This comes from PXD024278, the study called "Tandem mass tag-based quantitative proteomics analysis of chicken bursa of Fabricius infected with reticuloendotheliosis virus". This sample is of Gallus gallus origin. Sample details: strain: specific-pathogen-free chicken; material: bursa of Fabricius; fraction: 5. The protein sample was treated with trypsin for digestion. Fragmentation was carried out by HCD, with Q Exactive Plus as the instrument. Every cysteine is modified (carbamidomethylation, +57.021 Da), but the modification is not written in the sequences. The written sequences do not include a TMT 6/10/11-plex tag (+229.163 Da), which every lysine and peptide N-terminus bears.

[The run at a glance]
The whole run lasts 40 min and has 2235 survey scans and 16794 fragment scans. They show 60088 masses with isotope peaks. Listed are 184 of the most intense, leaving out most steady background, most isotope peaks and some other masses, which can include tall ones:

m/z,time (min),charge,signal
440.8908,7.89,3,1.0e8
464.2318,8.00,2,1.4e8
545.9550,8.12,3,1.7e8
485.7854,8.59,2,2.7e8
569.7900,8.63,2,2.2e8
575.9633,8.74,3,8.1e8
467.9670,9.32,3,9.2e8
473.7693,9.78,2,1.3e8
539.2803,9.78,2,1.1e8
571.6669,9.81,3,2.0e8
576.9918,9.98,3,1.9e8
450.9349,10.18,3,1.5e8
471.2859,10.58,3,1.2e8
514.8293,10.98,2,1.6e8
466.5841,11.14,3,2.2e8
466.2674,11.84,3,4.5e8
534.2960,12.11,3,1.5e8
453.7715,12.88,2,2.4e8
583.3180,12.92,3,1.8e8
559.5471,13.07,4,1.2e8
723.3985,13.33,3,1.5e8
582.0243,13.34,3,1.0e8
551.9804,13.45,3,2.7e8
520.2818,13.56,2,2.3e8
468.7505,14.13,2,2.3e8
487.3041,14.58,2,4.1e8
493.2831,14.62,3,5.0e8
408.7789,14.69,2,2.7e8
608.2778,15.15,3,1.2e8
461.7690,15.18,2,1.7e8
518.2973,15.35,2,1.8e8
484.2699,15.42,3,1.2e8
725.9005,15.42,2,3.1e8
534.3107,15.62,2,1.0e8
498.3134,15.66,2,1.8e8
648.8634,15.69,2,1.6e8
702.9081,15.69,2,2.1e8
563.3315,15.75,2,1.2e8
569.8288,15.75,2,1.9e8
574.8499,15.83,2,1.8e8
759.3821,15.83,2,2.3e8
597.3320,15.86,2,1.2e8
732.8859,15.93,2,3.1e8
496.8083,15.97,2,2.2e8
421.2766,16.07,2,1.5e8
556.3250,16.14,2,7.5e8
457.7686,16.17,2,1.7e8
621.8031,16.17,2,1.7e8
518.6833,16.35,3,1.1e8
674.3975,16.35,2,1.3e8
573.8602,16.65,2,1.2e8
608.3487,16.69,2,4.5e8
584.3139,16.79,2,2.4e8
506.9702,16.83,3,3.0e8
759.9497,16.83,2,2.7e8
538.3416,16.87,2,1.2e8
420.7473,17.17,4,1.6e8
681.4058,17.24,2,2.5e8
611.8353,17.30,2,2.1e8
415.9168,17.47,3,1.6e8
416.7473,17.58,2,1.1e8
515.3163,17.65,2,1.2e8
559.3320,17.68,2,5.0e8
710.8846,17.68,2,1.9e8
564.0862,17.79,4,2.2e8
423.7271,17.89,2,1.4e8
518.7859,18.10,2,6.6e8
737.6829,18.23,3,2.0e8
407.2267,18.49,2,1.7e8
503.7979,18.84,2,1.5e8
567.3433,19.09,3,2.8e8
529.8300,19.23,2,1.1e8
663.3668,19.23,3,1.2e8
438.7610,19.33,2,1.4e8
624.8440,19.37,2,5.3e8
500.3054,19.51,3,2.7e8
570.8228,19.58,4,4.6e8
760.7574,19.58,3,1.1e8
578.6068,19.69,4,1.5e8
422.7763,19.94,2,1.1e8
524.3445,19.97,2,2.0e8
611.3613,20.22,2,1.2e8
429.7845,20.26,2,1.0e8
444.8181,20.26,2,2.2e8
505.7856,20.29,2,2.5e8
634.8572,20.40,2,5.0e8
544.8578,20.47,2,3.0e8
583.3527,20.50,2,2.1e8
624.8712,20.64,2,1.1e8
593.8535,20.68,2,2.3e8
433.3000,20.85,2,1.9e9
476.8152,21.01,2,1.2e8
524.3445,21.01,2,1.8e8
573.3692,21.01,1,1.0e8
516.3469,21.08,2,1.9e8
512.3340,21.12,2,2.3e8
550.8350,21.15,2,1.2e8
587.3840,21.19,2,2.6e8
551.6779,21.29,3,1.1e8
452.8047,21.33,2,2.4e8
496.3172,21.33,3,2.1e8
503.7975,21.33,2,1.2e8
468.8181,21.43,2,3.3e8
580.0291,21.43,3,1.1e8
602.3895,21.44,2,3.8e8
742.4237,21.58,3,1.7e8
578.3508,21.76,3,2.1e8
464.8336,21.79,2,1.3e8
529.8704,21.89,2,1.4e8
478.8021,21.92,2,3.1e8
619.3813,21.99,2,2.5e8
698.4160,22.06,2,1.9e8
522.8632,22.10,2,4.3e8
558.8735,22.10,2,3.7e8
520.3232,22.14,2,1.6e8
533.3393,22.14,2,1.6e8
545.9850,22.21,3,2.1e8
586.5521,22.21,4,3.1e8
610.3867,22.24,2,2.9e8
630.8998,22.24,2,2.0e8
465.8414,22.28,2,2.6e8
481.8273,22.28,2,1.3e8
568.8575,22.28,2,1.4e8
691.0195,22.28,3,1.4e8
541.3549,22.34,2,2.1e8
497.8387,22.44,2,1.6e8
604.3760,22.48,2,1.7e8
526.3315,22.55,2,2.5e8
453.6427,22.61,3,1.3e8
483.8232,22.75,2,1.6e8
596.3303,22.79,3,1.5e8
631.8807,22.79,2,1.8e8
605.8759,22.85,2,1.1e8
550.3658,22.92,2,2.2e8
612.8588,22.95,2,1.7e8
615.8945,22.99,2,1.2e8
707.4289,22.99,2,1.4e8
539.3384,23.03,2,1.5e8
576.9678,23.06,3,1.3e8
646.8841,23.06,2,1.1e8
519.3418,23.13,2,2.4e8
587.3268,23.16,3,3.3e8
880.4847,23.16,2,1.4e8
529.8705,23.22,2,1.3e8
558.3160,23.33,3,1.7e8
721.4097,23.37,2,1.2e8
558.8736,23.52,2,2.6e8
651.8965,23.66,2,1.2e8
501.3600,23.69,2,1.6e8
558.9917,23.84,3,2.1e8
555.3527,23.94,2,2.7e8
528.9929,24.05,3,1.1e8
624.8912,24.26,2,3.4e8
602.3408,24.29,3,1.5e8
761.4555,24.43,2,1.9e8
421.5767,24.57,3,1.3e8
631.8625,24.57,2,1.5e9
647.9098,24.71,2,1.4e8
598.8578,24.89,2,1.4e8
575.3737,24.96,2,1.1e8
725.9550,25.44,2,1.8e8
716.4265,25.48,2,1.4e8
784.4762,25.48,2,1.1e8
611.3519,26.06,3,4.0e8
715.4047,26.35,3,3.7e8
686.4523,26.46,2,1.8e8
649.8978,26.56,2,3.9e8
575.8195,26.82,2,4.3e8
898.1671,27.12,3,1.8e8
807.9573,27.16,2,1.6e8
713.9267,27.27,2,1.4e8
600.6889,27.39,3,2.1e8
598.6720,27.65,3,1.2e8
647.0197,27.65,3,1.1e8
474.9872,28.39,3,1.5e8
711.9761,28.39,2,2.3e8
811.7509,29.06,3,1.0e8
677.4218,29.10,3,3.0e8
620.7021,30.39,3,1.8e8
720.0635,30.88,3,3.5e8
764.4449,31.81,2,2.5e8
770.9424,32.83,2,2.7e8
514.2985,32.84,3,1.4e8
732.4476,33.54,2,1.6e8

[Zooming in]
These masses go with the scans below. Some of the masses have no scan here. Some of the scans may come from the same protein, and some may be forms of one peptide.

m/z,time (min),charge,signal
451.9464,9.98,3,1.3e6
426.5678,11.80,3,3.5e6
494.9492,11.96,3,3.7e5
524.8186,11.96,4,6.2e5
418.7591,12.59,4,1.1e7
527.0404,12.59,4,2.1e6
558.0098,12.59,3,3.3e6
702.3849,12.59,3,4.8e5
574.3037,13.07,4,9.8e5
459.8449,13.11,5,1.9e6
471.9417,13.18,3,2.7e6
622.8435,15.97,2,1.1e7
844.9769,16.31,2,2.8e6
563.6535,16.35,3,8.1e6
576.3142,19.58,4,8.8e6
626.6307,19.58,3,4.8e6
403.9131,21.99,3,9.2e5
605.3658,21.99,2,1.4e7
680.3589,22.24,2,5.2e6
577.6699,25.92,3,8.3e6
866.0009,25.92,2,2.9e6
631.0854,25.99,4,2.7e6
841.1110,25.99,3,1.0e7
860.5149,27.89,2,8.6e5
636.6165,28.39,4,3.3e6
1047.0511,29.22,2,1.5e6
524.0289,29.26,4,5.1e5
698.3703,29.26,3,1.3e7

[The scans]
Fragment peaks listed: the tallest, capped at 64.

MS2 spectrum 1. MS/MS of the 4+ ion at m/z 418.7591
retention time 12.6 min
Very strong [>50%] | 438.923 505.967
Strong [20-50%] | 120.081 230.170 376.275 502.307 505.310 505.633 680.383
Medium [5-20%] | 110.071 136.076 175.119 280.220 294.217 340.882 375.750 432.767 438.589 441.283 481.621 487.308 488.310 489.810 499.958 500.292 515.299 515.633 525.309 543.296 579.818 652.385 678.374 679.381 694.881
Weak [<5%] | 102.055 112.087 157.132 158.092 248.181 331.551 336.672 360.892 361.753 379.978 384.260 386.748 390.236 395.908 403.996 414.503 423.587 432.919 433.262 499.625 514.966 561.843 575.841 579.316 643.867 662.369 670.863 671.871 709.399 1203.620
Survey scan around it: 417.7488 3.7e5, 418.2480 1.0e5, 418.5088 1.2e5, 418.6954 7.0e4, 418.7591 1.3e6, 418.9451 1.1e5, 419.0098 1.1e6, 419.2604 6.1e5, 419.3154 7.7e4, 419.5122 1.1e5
First choice: KYNRFEK 0.99
Protein: Ribosomal protein S11 (RPS11, A0A8V0X317)
Fragment assignments: imm E = 102.055, imm R-NH3 = 112.087, imm F = 120.081, imm Y = 136.076, intact tag = 230.170, b1++ = 294.217, b4+++ = 340.882, b2++ = 375.750, y1 = 376.275, precursor-NH3++++ = 414.503, b3++ = 432.767, b6+++ = 432.919, y2-H2O = 487.308, b4-NH3++ = 502.307, y2 = 505.310, y6++ = 543.296, b5-NH3++ = 575.841, y3 = 652.385

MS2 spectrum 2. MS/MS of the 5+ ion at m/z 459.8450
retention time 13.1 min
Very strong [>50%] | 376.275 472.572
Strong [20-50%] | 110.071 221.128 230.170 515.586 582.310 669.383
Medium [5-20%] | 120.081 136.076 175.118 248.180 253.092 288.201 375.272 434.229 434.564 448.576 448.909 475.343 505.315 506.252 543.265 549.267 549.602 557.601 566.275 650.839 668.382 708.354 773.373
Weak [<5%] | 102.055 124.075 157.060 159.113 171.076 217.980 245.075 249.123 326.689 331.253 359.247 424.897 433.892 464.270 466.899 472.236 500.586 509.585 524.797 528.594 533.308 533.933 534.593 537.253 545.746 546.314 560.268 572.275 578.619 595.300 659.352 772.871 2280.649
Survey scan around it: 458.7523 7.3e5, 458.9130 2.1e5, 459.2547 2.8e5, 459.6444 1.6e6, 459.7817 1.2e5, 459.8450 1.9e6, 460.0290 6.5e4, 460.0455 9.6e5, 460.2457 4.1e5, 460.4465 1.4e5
First choice: HERPWLDHDETSSVK as its M+1 isotope 0.99
Protein: La ribonucleoprotein 1, translational regulator (LARP1, A0A8V0Z015)
Fragment assignments: imm E = 102.055, imm H = 110.071, intact tag = 230.170, DE internal = 245.075, DH internal = 253.092, b3++ = 326.689, y1-NH3 = 359.247, y1 = 376.275, b8+++ = 434.229, b8+++ 13C = 434.564, b9+++ = 472.572, y2 = 475.343, b10+++ = 515.586, b6++ = 524.797, b11+++ = 549.267, b11+++ 13C = 549.602, b7++ = 582.310, b8++ = 650.839, b9++ = 708.354, b10++ = 772.871, b10++ 13C = 773.373

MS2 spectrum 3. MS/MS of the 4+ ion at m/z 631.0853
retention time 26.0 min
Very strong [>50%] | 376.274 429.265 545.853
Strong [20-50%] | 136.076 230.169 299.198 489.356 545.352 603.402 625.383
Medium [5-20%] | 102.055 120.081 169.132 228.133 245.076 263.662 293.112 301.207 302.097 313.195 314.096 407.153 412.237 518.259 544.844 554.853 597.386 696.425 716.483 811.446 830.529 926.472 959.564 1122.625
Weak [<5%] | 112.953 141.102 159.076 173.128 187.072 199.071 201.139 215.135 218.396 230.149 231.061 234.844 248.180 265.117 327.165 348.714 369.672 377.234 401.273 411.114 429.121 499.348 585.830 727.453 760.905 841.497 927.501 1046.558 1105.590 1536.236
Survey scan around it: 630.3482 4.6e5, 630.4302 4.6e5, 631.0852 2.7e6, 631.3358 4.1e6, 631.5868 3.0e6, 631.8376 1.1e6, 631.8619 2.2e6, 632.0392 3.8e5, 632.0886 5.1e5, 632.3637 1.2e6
First choice: AQPVADDESASVYENLNIK 0.99
Protein: Tyrosine-protein phosphatase non-receptor type (LOC419429, A0A8V0ZLS3)
Fragment assignments: imm E = 102.055, imm Y = 136.076, SA internal = 159.076, AD internal = 187.072, NL internal = 228.133, intact tag = 230.169, DD internal = 231.061, DE internal = 245.076, YE-CO internal = 265.117, YE internal = 293.112, b1 = 301.207, ADD internal = 302.097, y1 = 376.274, a2 = 401.273, YEN internal = 407.153, b2-NH3 = 412.237, b2 = 429.265, y2 = 489.356, a4 = 597.386, y3 = 603.402, b4 = 625.383, b5 = 696.425, y4 = 716.483, b6 = 811.446, y5 = 830.529, b7 = 926.472, y6 = 959.564, y7-NH3 = 1105.590, y7 = 1122.625

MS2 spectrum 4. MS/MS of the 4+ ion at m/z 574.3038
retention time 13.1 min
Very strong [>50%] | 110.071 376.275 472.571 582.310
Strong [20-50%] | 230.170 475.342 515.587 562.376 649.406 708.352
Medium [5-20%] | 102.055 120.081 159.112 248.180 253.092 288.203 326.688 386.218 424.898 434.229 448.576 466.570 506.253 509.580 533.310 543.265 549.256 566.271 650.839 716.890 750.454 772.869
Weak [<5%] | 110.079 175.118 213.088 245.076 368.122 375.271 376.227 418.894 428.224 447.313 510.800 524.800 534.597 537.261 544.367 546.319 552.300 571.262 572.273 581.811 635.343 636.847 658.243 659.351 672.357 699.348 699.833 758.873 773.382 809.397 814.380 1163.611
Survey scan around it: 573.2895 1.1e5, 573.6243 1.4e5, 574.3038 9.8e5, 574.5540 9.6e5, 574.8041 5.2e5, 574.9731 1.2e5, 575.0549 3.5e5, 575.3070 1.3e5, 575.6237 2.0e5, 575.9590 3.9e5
First choice: HERPWLDHDETSSVK 0.99
Protein: La ribonucleoprotein 1, translational regulator (LARP1, A0A8V0Z015)
Fragment assignments: imm E = 102.055, imm H = 110.071, intact tag = 230.170, DE internal = 245.076, DH internal = 253.092, b3++ = 326.688, DHD internal = 368.122, y1 = 376.275, b8+++ = 434.229, b9+++ = 472.571, y2 = 475.342, b10+++ = 515.587, b6++ = 524.800, y3-H2O = 544.367, y3 = 562.376, b7++ = 582.310, b3-NH3 = 635.343, y4 = 649.406, b8++ = 650.839, b9-H2O++ = 699.348, b9-NH3++ = 699.833, b9++ = 708.352, y5 = 750.454, b10++ = 772.869, y11++ = 773.382, b7 = 1163.611

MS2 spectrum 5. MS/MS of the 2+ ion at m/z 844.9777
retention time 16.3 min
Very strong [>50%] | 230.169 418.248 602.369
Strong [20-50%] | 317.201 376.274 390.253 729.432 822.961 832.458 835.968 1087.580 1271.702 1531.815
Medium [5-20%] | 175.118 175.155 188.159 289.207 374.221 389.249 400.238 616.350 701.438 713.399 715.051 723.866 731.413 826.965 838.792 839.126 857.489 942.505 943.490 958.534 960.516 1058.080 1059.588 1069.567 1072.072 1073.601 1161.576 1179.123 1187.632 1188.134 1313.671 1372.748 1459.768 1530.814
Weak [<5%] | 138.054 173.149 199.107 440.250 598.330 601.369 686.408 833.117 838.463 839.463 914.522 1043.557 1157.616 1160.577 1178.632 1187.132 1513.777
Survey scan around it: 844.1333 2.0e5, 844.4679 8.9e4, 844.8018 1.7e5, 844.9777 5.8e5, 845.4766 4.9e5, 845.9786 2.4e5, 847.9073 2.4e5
First choice: STPTIQTEPEK 0.99
Protein: Calpastatin (CAST, A0A8V0YDK0)
Fragment assignments: TP internal = 199.107, intact tag = 230.169, a1 = 289.207, b1 = 317.201, y1 = 376.274, a2 = 390.253, b2-H2O = 400.238, b2 = 418.248, PTIQ internal = 440.250, y3 = 602.369, b4 = 616.350, a5 = 701.438, y4-H2O = 713.399, b5 = 729.432, y4 = 731.413, y5 = 832.458, precursor-H2O++ = 835.968, b6 = 857.489, y6-H2O = 942.505, y6-NH3 = 943.490, b7 = 958.534, y6 = 960.516, a8 = 1059.588, b8-H2O = 1069.567, y7 = 1073.601, b8 = 1087.580, y8-NH3 = 1157.616, y9 = 1271.702, b10 = 1313.671, y10 = 1372.748

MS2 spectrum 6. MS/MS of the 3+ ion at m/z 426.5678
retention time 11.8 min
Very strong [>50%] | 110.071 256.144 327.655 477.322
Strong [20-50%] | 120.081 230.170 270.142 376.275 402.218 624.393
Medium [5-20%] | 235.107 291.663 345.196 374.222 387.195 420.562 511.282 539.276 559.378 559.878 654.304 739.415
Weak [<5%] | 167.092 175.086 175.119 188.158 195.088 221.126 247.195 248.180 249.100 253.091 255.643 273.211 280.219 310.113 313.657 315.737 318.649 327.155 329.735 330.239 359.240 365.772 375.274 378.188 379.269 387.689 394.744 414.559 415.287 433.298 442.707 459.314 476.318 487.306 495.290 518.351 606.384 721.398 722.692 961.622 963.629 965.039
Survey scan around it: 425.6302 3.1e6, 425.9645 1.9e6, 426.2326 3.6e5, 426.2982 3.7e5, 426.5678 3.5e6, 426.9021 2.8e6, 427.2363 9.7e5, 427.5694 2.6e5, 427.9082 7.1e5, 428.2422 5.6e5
First choice: DGHDFTK 0.99
Protein: Propionate--CoA ligase (ACSS2, A0A8V0ZV64)
Fragment assignments: imm H = 110.071, imm F = 120.081, GH-CO internal = 167.092, GH internal = 195.088, intact tag = 230.170, HD internal = 253.091, b3++ = 270.142, GHD internal = 310.113, b4-H2O++ = 318.649, b4++ = 327.655, b1 = 345.196, a2 = 374.222, y1 = 376.275, b2 = 402.218, precursor-H2O+++ = 420.562, b6-H2O++ = 442.707, y2-H2O = 459.314, y2 = 477.322, a3 = 511.282, b3 = 539.276, y3-H2O = 606.384, y3 = 624.393, b4 = 654.304, y4 = 739.415

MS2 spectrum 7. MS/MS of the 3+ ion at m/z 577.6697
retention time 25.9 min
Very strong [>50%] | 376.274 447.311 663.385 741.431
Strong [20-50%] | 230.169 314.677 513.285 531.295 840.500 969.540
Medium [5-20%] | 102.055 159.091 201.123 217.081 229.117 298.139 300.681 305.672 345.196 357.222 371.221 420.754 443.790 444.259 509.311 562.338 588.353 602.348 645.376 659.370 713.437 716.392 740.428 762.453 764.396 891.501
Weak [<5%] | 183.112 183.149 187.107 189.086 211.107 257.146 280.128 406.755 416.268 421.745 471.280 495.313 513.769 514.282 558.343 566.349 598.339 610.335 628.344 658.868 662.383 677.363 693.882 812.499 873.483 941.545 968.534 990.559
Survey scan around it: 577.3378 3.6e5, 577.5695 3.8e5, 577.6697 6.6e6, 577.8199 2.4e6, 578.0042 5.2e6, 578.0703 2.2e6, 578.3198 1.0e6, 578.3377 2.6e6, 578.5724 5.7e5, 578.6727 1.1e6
First choice: DVSPIVEVSEAK 0.99
Protein: Calpastatin (CAST, A0A8V0YDK0)
Fragment assignments: imm E = 102.055, VS internal = 187.107, SE-CO internal = 189.086, VE-CO internal = 201.123, VE-H2O internal = 211.107, SE internal = 217.081, VE internal = 229.117, intact tag = 230.169, b1 = 345.196, y1 = 376.274, a2 = 416.268, b2 = 444.259, y2 = 447.311, b3-H2O = 513.285, b3 = 531.295, y3-H2O = 558.343, b4-H2O = 610.335, b4 = 628.344, y4-H2O = 645.376, y4 = 663.385, a5 = 713.437, b5 = 741.431, y5 = 762.453, a6 = 812.499, b6 = 840.500, y6-H2O = 873.483, y6 = 891.501, a7 = 941.545, b7 = 969.540, y7 = 990.559

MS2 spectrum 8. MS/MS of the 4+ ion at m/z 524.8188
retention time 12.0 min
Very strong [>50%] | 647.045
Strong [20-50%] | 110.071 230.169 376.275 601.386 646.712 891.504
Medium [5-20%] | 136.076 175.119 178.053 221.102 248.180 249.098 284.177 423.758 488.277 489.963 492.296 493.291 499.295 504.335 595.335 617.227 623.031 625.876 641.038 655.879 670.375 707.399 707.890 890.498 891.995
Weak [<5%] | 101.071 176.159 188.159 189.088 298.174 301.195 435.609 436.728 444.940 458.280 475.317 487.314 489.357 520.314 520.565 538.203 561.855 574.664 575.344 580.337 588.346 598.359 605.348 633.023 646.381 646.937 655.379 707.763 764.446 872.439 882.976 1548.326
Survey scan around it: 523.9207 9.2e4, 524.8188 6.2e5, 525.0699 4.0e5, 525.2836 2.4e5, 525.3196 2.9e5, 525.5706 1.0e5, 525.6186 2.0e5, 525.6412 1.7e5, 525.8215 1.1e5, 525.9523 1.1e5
First choice: GKSDEKYPQK 0.99
Protein: FYN-binding protein 1 (FYB1, A0A8V0YKE3)
Fragment assignments: imm Q = 101.071, imm Y = 136.076, intact tag = 230.169, y3++ = 301.195, y1 = 376.275, b4++ = 423.758, b6+++ = 444.940, y2-NH3 = 487.314, b5++ = 488.277, b7+++ = 499.295, y2 = 504.335, precursor-H2O++++ = 520.314, precursor-NH3++++ = 520.565, y3 = 601.386, y6++ = 625.876, y4 = 764.446

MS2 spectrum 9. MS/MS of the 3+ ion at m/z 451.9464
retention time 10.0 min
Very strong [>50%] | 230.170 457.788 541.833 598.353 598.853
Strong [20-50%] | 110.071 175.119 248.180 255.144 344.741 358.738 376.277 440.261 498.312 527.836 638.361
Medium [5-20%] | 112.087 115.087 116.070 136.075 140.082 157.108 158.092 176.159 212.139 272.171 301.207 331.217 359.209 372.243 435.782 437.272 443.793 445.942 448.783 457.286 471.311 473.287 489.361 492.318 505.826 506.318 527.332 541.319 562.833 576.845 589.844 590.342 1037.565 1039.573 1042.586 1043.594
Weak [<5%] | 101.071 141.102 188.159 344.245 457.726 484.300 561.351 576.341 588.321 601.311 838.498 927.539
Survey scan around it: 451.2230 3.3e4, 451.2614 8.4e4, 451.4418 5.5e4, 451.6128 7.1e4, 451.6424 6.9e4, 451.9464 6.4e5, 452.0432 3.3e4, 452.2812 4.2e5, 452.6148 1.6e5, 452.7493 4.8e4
First choice: EKPTPAPR 0.99
Protein: NADH dehydrogenase [ubiquinone] 1 alpha subcomplex assembly factor 4 (NDUFAF4, E1C7K8)
Fragment assignments: imm R-NH3 = 112.087, y1-H2O = 157.108, y1-NH3 = 158.092, y1 = 175.119, intact tag = 230.170, y2-NH3 = 255.144, y2 = 272.171, a1 = 331.217, b2++ = 358.738, b1 = 359.209, y4 = 440.261, precursor-H2O+++ = 445.942, b4-H2O++ = 448.783, b4++ = 457.788, y7++ = 498.312, b5++ = 506.318, b6++ = 541.833, y6 = 638.361

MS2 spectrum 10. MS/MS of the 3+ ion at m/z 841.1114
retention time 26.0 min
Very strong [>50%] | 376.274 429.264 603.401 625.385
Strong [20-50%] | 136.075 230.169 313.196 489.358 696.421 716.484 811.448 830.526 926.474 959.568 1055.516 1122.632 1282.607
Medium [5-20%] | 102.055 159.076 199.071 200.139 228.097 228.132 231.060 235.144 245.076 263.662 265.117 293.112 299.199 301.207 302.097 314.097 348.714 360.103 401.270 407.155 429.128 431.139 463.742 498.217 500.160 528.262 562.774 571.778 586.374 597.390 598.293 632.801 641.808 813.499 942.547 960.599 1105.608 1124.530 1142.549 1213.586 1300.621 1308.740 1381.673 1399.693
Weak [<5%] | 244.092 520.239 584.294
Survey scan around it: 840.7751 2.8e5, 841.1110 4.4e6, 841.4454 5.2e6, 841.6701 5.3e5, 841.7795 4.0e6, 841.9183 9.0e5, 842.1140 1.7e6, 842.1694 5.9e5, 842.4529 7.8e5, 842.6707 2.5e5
The same neutral mass as scan 3, at another charge and at about the same time. The peaks in common include scan 3's b7, y1, y2, y3, y4, y5, y6 and y7.
First choice: AQPVADDESASVYENLNIK 0.99
Protein: Tyrosine-protein phosphatase non-receptor type (LOC419429, A0A8V0ZLS3)
Fragment assignments: imm E = 102.055, imm Y = 136.075, SA internal = 159.076, NL-CO internal = 200.139, NL internal = 228.132, intact tag = 230.169, DD internal = 231.060, EN internal = 244.092, DE internal = 245.076, YE-CO internal = 265.117, YE internal = 293.112, b1 = 301.207, ADD internal = 302.097, DDE internal = 360.103, y1 = 376.274, a2 = 401.270, YEN internal = 407.155, b2 = 429.264, ADDE internal = 431.139, y2 = 489.358, PVADD internal = 498.217, YENL internal = 520.239, y3-NH3 = 586.374, a4 = 597.390, y3 = 603.401, b4 = 625.385, b5 = 696.421, y4 = 716.484, b6 = 811.448, y5-NH3 = 813.499, y5 = 830.526, b7 = 926.474, y6-NH3 = 942.547, y6 = 959.568, b8 = 1055.516, y7-NH3 = 1105.608, y7 = 1122.632, b9-H2O = 1124.530, b9 = 1142.549, b10 = 1213.586, b11-H2O = 1282.607, b11 = 1300.621, y9 = 1308.740, b12-H2O = 1381.673, b12 = 1399.693

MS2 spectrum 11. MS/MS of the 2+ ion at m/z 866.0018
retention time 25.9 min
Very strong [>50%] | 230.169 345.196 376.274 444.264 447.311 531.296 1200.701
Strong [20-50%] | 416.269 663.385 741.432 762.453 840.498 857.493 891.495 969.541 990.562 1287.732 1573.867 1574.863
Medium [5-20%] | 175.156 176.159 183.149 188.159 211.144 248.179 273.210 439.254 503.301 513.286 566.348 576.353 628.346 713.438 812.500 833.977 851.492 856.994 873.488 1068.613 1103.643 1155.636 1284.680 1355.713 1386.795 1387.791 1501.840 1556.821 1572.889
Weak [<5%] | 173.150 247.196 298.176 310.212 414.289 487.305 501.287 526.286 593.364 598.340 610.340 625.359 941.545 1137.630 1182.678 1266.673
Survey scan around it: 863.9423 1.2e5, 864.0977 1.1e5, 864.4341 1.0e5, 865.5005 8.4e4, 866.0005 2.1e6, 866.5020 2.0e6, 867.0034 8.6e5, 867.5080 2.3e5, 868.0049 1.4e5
The same neutral mass as scan 7, at another charge and at about the same time. Recurring here: scan 7's b6, b7, y1, y2, y4, y5, y6 and y7.
First choice: DVSPIVEVSEAK 0.99
Protein: Calpastatin (CAST, A0A8V0YDK0)
Fragment assignments: PI-CO internal = 183.149, PI internal = 211.144, intact tag = 230.169, SPI internal = 298.176, PIV internal = 310.212, b1 = 345.196, y1 = 376.274, a2 = 416.269, PIVE internal = 439.254, b2 = 444.264, y2 = 447.311, a3 = 503.301, b3-H2O = 513.286, b3 = 531.296, y3 = 576.353, b4-H2O = 610.340, b4 = 628.346, y4 = 663.385, a5 = 713.438, b5 = 741.432, y5 = 762.453, a6 = 812.500, b6 = 840.498, precursor-H2O++ = 856.994, precursor-H2O++ 13C = 857.493, y6-H2O = 873.488, y6 = 891.495, a7 = 941.545, b7 = 969.541, y7 = 990.562, b8 = 1068.613, y8 = 1103.643, b9-H2O = 1137.630, b9 = 1155.636, y9-H2O = 1182.678, y9 = 1200.701, b10-H2O = 1266.673, b10 = 1284.680, y10 = 1287.732, b11 = 1355.713, y11 = 1386.795, y11 13C = 1387.791

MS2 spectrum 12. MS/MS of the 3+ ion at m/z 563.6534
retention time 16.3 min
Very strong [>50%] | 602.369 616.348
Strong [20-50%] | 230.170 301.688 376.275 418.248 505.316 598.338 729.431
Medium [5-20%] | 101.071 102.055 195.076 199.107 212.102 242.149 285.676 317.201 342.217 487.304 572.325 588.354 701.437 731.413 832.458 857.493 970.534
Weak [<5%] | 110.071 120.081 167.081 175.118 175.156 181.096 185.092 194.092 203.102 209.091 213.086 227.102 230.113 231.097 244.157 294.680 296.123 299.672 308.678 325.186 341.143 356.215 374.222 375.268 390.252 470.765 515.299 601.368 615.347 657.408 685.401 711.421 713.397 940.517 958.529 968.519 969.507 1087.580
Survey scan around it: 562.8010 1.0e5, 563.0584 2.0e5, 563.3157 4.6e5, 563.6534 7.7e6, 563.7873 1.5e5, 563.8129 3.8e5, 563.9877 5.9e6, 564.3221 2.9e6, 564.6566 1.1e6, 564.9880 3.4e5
The same neutral mass as scan 5, at another charge and at about the same time. Recurring here: that scan's b5, b6, b7, b8, y1, y3, y4 and y5.
First choice: STPTIQTEPEK 0.99
Protein: Calpastatin (CAST, A0A8V0YDK0)
Fragment assignments: imm Q = 101.071, imm E = 102.055, TP-H2O internal = 181.096, TP internal = 199.107, TE-CO internal = 203.102, EP-H2O internal = 209.091, QT-H2O internal = 212.102, TE-H2O internal = 213.086, EP internal = 227.102, QT internal = 230.113, intact tag = 230.170, TE internal = 231.097, IQ internal = 242.149, y2-H2O++ = 244.157, y3++ = 301.688, b1 = 317.201, y1 = 376.275, a2 = 390.252, b2 = 418.248, a3 = 487.304, y2 = 505.316, b3 = 515.299, a4 = 588.354, b4-H2O = 598.338, y3 = 602.369, b4 = 616.348, a5 = 701.437, b5-H2O = 711.421, y4-H2O = 713.397, b5 = 729.431, y4 = 731.413, y5 = 832.458, b6 = 857.493, b7 = 958.529, b8 = 1087.580

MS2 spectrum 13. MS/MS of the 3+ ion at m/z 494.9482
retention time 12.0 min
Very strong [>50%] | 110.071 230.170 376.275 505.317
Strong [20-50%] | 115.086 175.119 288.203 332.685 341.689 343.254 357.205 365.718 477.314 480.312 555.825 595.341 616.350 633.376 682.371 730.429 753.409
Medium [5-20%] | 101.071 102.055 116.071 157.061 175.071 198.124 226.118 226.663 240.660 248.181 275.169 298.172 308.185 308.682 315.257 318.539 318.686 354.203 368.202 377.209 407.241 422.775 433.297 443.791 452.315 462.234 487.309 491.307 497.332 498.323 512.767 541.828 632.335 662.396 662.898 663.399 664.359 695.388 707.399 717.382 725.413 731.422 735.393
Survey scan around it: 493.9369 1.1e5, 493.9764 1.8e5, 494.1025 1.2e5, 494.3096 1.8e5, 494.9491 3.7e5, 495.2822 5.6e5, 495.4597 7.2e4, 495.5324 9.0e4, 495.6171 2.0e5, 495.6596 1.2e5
First choice: LHN[+0.9840]SAPQEK 0.99
Protein: FYN-binding protein 1 (FYB1, A0A8V0YKE3)
Fragment assignments: imm Q = 101.071, imm E = 102.055, imm H = 110.071, PQ-CO internal = 198.124, PQ internal = 226.118, intact tag = 230.170, b2++ = 240.660, b3++ = 298.172, y3-H2O++ = 308.185, a1 = 315.257, b4-H2O++ = 332.685, b4++ = 341.689, b1 = 343.254, y4-NH3++ = 357.205, y4++ = 365.718, b5-H2O++ = 368.202, y1 = 376.275, b5++ = 377.209, a2 = 452.315, b2 = 480.312, y2-H2O = 487.309, y2 = 505.317, b3 = 595.341, y3-NH3 = 616.350, y3 = 633.376, b4-H2O = 664.359, b4 = 682.371, a5 = 725.413, y4 = 730.429, b5-H2O = 735.393, b5 = 753.409

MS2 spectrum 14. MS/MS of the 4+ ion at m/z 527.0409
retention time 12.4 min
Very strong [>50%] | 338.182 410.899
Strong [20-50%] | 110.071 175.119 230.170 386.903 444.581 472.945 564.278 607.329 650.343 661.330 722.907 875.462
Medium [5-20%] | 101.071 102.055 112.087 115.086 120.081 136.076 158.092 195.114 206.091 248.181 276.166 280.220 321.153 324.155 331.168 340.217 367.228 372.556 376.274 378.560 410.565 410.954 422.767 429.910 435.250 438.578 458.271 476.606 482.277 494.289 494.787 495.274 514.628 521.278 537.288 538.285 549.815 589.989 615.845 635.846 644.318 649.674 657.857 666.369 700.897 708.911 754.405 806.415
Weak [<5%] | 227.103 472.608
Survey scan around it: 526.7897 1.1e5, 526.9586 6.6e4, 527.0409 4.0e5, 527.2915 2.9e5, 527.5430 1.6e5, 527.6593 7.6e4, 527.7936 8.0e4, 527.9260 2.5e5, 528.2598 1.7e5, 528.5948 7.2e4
First choice: KAGERDDTIPPEYR 0.99
Protein: Calpastatin (CAST, A0A8V0YDK0)
Fragment assignments: imm E = 102.055, imm R-NH3 = 112.087, imm Y = 136.076, y1-NH3 = 158.092, y1 = 175.119, PP internal = 195.114, PE internal = 227.103, intact tag = 230.170, y2-NH3 = 321.153, PPE internal = 324.155, y5++ = 331.168, y2 = 338.182, b6+++ = 372.556, b7+++ = 410.899, b4++ = 422.767, b8+++ = 444.581, b9+++ = 482.277, b10+++ = 514.628, b6-NH3++ = 549.815, y4 = 564.278, b12+++ = 589.989, b7-NH3++ = 607.329, b7++ = 615.845, b8-NH3++ = 657.857, y5 = 661.330, b8++ = 666.369, b9++ = 722.907, y7 = 875.462

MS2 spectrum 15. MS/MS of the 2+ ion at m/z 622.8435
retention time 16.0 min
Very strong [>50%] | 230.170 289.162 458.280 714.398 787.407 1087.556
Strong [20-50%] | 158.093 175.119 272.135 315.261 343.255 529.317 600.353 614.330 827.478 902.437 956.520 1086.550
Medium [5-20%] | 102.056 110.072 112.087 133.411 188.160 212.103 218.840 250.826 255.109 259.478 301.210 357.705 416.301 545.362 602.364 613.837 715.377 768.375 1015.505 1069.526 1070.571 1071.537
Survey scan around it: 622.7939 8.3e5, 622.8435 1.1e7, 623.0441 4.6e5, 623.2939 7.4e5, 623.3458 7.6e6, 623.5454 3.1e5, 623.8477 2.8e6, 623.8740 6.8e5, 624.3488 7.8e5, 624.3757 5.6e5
First choice: IN[+0.9840]AANIENR 0.99
Protein: Tyrosine-protein phosphatase non-receptor type (LOC419429, A0A8V0ZLS3)
Fragment assignments: imm E = 102.056, imm R-NH3 = 112.087, y1-NH3 = 158.093, y1 = 175.119, intact tag = 230.170, y2-NH3 = 272.135, y2 = 289.162, a1 = 315.261, b1 = 343.255, b2 = 458.280, b3 = 529.317, b4 = 600.353, precursor-H2O++ = 613.837, precursor-NH3++ = 614.330, b5 = 714.398, y7 = 787.407, b6 = 827.478, y8 = 902.437, b7 = 956.520, b8 = 1070.571

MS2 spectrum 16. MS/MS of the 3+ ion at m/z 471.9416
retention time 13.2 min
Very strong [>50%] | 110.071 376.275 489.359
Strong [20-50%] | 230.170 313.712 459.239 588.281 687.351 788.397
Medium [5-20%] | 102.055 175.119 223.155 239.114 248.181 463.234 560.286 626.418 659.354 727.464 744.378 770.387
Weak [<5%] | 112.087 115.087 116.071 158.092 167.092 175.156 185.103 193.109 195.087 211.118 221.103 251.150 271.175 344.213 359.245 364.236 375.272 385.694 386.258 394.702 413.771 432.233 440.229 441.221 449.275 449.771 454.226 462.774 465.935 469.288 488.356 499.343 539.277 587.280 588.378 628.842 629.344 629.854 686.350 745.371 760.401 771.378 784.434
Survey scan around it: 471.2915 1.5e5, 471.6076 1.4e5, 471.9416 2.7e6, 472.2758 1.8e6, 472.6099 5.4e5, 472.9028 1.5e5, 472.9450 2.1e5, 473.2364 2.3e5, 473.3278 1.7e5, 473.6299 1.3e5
First choice: NDEVTHIK 0.99
Protein: Tyrosine-protein phosphatase non-receptor type (LOC419429, A0A8V0ZLS3)
Fragment assignments: imm E = 102.055, imm H = 110.071, TH-CO internal = 211.118, TH-H2O internal = 221.103, HI-CO internal = 223.155, intact tag = 230.170, TH internal = 239.114, HI internal = 251.150, y3++ = 313.712, b1 = 344.213, y1-NH3 = 359.245, y4++ = 364.236, y1 = 376.275, y5++ = 413.771, b6-H2O++ = 454.226, b2 = 459.239, b6++ = 463.234, precursor-H2O+++ = 465.935, y6-H2O++ = 469.288, y2 = 489.359, a3 = 560.286, b3 = 588.281, y3 = 626.418, a4 = 659.354, b4 = 687.351, y4 = 727.464, a5 = 760.401, b5-H2O = 770.387, b5-NH3 = 771.378, b5 = 788.397

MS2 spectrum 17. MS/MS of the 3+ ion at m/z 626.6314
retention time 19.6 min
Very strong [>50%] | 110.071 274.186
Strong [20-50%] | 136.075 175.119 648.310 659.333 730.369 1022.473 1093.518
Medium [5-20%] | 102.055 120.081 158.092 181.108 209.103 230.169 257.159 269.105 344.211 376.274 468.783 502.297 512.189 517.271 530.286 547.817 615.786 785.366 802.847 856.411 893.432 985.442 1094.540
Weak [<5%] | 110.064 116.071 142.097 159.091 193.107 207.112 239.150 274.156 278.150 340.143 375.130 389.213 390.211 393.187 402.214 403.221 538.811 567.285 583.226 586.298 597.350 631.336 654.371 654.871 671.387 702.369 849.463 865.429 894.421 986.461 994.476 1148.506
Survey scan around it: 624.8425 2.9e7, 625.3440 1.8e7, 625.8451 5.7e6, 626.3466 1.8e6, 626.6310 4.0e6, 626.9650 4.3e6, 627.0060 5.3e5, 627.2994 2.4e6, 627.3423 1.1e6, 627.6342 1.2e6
First choice: NWEAYEAHMQDVR 0.99
Protein: Selenocysteine lyase (SCLY, A0A8V1A7S2)
Fragment assignments: imm E = 102.055, imm H = 110.071, imm Y = 136.075, y1-NH3 = 158.092, imm W = 159.091, y1 = 175.119, AH-CO internal = 181.108, AH internal = 209.103, intact tag = 230.169, y2-NH3 = 257.159, HM internal = 269.105, y2 = 274.186, AHM internal = 340.143, b1 = 344.211, MQD internal = 375.130, y3 = 389.213, y6++ = 393.187, a2 = 502.297, HMQD internal = 512.189, y4 = 517.271, b2 = 530.286, b8++ = 615.786, a3 = 631.336, y5 = 648.310, b3 = 659.333, a4 = 702.369, b4 = 730.369, y6 = 785.366, b11++ = 802.847, y7 = 856.411, b5 = 893.432, y8 = 985.442, a6 = 994.476, b6 = 1022.473, b7 = 1093.518, y9 = 1148.506

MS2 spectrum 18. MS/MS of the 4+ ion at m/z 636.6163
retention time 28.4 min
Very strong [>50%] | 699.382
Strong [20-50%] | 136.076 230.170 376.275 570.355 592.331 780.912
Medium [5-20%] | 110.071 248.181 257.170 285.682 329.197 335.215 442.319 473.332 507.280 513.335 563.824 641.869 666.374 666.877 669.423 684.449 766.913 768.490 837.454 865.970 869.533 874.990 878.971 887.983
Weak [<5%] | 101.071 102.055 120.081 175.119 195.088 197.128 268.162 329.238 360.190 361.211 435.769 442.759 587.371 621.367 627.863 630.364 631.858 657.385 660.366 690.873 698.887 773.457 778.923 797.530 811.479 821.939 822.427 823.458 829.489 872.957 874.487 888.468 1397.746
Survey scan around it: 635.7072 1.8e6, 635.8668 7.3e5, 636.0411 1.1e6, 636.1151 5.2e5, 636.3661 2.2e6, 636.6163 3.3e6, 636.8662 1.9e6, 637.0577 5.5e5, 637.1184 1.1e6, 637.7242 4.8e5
First choice: GRVDVQELGVDYLTVVGHK as its M+1 isotope 0.99
Protein: Selenocysteine lyase (SCLY, A0A8V1A7S2)
Fragment assignments: imm Q = 101.071, imm E = 102.055, imm H = 110.071, imm Y = 136.076, GH internal = 195.088, intact tag = 230.170, y2++ = 257.170, y3++ = 285.682, b4++ = 329.197, y4++ = 335.215, y1 = 376.275, b6++ = 442.759, b7++ = 507.280, y2 = 513.335, b8++ = 563.824, y3 = 570.355, b9++ = 592.331, precursor-H2O++++ = 631.858, b10++ = 641.869, b4 = 657.385, y4 = 669.423, b11-NH3++ = 690.873, b11++ = 699.382, y5 = 768.490, b12++ = 780.912, b13++ = 837.454, y6 = 869.533, b14-H2O++ = 878.971, b14++ = 887.983, b11 = 1397.746

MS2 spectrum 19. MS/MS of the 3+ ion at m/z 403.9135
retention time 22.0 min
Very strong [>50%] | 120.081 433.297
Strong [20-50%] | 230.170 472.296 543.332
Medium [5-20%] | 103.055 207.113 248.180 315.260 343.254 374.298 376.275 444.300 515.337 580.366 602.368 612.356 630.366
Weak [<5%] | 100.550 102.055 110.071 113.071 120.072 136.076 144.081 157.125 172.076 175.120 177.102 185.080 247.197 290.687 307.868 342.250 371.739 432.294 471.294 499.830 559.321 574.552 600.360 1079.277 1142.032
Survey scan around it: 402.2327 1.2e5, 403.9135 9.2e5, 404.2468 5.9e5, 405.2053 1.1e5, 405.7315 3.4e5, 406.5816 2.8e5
First choice: LEASFGK 0.99
Protein: Selenocysteine lyase (SCLY, A0A8V1A7S2)
Fragment assignments: imm E = 102.055, imm F = 120.081, intact tag = 230.170, y3++ = 290.687, a1 = 315.260, b1 = 343.254, y1 = 376.275, y2 = 433.297, a2 = 444.300, b2 = 472.296, a3 = 515.337, b3 = 543.332, y3 = 580.366, a4 = 602.368, b4-H2O = 612.356, b4 = 630.366

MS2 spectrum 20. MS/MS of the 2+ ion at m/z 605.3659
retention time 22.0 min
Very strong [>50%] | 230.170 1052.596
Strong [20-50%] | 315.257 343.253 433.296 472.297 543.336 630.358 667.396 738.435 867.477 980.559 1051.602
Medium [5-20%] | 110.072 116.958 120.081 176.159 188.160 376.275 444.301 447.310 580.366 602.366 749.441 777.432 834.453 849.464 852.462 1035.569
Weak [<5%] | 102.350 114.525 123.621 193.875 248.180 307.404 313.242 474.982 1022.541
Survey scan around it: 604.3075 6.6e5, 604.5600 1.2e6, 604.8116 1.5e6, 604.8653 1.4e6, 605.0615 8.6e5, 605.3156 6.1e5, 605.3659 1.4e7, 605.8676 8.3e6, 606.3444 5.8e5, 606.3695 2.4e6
Same neutral mass as scan 19, in a different charge state and at about the same time. Shared peaks include that scan's b1, b2, b3, b4, y1, y2 and y3.
First choice: LEASFGK 0.99
Protein: Selenocysteine lyase (SCLY, A0A8V1A7S2)
Fragment assignments: imm F = 120.081, intact tag = 230.170, a1 = 315.257, b1 = 343.253, y1 = 376.275, y2 = 433.296, a2 = 444.301, b2 = 472.297, b3 = 543.336, y3 = 580.366, a4 = 602.366, b4 = 630.358, y4 = 667.396, y5 = 738.435, a5 = 749.441, b5 = 777.432, b6 = 834.453, y6-H2O = 849.464, y6 = 867.477

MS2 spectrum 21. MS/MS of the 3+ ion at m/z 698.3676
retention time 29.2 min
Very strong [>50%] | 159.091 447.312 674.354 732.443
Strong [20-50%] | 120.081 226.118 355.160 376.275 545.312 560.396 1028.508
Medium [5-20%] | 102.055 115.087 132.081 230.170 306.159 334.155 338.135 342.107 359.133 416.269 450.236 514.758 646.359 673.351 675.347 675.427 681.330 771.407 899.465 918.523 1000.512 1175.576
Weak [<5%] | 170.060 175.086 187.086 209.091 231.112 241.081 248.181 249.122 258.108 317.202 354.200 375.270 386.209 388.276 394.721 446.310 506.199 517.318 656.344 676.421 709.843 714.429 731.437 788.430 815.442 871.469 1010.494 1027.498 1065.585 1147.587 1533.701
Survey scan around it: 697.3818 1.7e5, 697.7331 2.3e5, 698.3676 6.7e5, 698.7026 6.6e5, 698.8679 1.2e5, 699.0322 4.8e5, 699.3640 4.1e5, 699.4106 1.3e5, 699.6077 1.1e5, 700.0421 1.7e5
First choice: SVEEPQEFWGDIAK 0.99
Protein: Propionate--CoA ligase (ACSS2, A0A8V0ZV64)
Fragment assignments: imm E = 102.055, imm F = 120.081, imm W = 159.091, PQ internal = 226.118, intact tag = 230.170, QE internal = 258.108, FW-CO internal = 306.159, b1 = 317.202, FW internal = 334.155, EPQ internal = 355.160, WGD internal = 359.133, y1 = 376.275, a2 = 388.276, b2 = 416.269, y2 = 447.312, FWGD internal = 506.199, a3 = 517.318, b3 = 545.312, y3 = 560.396, a4 = 646.359, b4-H2O = 656.344, b4 = 674.354, y4 = 675.427, y5-H2O = 714.429, y5 = 732.443, b5 = 771.407, a6 = 871.469, b6 = 899.465, y6 = 918.523, a7 = 1000.512, b7-H2O = 1010.494, b7 = 1028.508, y7 = 1065.585, a8 = 1147.587, b8 = 1175.576, b11 = 1533.701

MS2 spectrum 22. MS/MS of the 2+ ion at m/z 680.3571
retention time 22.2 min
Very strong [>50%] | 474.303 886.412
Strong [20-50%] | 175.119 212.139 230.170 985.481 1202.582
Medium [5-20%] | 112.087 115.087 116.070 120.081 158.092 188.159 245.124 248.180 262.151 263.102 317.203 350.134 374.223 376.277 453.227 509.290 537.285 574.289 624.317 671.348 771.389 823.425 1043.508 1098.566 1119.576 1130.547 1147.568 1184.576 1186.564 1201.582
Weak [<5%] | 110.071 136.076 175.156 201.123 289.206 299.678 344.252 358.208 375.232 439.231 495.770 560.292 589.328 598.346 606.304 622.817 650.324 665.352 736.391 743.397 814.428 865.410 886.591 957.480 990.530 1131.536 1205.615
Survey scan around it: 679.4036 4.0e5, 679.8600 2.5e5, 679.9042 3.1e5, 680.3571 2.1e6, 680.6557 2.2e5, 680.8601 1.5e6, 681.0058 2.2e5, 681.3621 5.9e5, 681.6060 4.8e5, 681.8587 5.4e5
First choice: SGYSFDVISR 0.99
Protein: Fibulin-1 (FBLN1, O73775)
Fragment assignments: imm R-NH3 = 112.087, imm F = 120.081, imm Y = 136.076, y1-NH3 = 158.092, y1 = 175.119, IS internal = 201.123, intact tag = 230.170, y2-NH3 = 245.124, y2 = 262.151, FD internal = 263.102, a1 = 289.206, b1 = 317.203, SFD internal = 350.134, y3-NH3 = 358.208, b2 = 374.223, y3 = 375.232, y4 = 474.303, a3 = 509.290, b3 = 537.285, y5 = 589.328, b4-H2O = 606.304, b4 = 624.317, precursor-H2O++ = 671.348, y6 = 736.391, b5 = 771.389, y7 = 823.425, b6 = 886.412, a7 = 957.480, b7 = 985.481, y9 = 1043.508, b8 = 1098.566

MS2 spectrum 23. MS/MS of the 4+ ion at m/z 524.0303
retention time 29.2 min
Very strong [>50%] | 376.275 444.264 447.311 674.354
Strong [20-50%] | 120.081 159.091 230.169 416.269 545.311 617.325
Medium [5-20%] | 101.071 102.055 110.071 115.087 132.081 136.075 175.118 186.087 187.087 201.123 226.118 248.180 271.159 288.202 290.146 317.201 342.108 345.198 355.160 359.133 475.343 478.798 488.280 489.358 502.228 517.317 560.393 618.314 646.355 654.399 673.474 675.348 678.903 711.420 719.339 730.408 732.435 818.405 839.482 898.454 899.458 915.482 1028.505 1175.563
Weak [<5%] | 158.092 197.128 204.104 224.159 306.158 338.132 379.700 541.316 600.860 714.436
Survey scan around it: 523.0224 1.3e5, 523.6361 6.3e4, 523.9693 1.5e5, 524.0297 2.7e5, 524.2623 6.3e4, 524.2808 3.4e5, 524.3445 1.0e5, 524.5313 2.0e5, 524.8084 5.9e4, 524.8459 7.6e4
The same neutral mass as scan 21, in a different charge state and at about the same time. The peaks in common include scan 21's b3, b4, b6, b7, b8, y1, y2 and y3.
First choice: SVEEPQEFWGDIAK 0.99
Protein: Propionate--CoA ligase (ACSS2, A0A8V0ZV64)
Fragment assignments: imm Q = 101.071, imm E = 102.055, imm F = 120.081, imm W = 159.091, y2++ = 224.159, PQ internal = 226.118, intact tag = 230.169, b1 = 317.201, EPQ internal = 355.160, WGD internal = 359.133, y1 = 376.275, b2 = 416.269, y2 = 447.311, PQEF internal = 502.228, a3 = 517.317, b3 = 545.311, y3 = 560.393, a4 = 646.355, b4 = 674.354, y5-H2O = 714.436, b6 = 899.458, b7 = 1028.505, b8 = 1175.563

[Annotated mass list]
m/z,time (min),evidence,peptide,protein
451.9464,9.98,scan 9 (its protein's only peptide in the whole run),EKPTPAPR,NDUFAF4 (rests on one peptide)
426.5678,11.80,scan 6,DGHDFTK,ACSS2
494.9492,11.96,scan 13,LHN[+0.9840]SAPQEK,FYB1
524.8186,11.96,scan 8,GKSDEKYPQK,FYB1
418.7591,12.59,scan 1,KYNRFEK,RPS11
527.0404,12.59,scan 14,KAGERDDTIPPEYR,CAST
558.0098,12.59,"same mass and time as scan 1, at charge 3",KYNRFEK,RPS11
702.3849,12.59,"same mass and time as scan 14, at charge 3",KAGERDDTIPPEYR,CAST
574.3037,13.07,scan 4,HERPWLDHDETSSVK,LARP1
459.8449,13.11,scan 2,HERPWLDHDETSSVK as its M+1 isotope,LARP1
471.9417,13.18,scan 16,NDEVTHIK,Tyrosine-protein phosphatase non-receptor type (A0A8V0ZLS3)
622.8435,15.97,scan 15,IN[+0.9840]AANIENR,Tyrosine-protein phosphatase non-receptor type (A0A8V0ZLS3)
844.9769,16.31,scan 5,STPTIQTEPEK,CAST
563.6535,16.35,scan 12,STPTIQTEPEK,CAST
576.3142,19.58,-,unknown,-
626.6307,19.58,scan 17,NWEAYEAHMQDVR,SCLY
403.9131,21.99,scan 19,LEASFGK,SCLY
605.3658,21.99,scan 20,LEASFGK,SCLY
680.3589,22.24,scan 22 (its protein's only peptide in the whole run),SGYSFDVISR,FBLN1 (rests on one peptide)
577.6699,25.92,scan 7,DVSPIVEVSEAK,CAST
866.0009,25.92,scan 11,DVSPIVEVSEAK,CAST
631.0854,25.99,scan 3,AQPVADDESASVYENLNIK,Tyrosine-protein phosphatase non-receptor type (A0A8V0ZLS3)
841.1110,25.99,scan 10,AQPVADDESASVYENLNIK,Tyrosine-protein phosphatase non-receptor type (A0A8V0ZLS3)
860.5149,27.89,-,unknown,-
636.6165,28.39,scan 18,GRVDVQELGVDYLTVVGHK as its M+1 isotope,SCLY
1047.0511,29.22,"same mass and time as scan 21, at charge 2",SVEEPQEFWGDIAK,ACSS2
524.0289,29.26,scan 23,SVEEPQEFWGDIAK,ACSS2
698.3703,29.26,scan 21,SVEEPQEFWGDIAK,ACSS2

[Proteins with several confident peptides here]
- Scans 3, 10, 15 and 16: 3 peptides of Tyrosine-protein phosphatase non-receptor type (LOC419429, A0A8V0ZLS3). These scans cover residues 48-55, 222-230 and 564-582 of its 594 residues.
- Scans 5, 7, 11, 12 and 14: 3 peptides of Calpastatin (CAST, A0A8V0YDK0). These scans cover residues 77-87, 350-361 and 369-382 of its 771 residues.
- Scans 6, 21 and 23: 2 peptides of Propionate--CoA ligase (ACSS2, A0A8V0ZV64). These scans cover residues 36-49 and 614-620 of its 729 residues.
- Scans 8 and 13: 2 peptides of FYN-binding protein 1 (FYB1, A0A8V0YKE3). These scans cover residues 147-155 and 738-747 of its 846 residues.
- Scans 17, 18, 19 and 20: 3 peptides of Selenocysteine lyase (SCLY, A0A8V1A7S2). These scans cover residues 245-263, 319-331 and 338-344 of its 451 residues.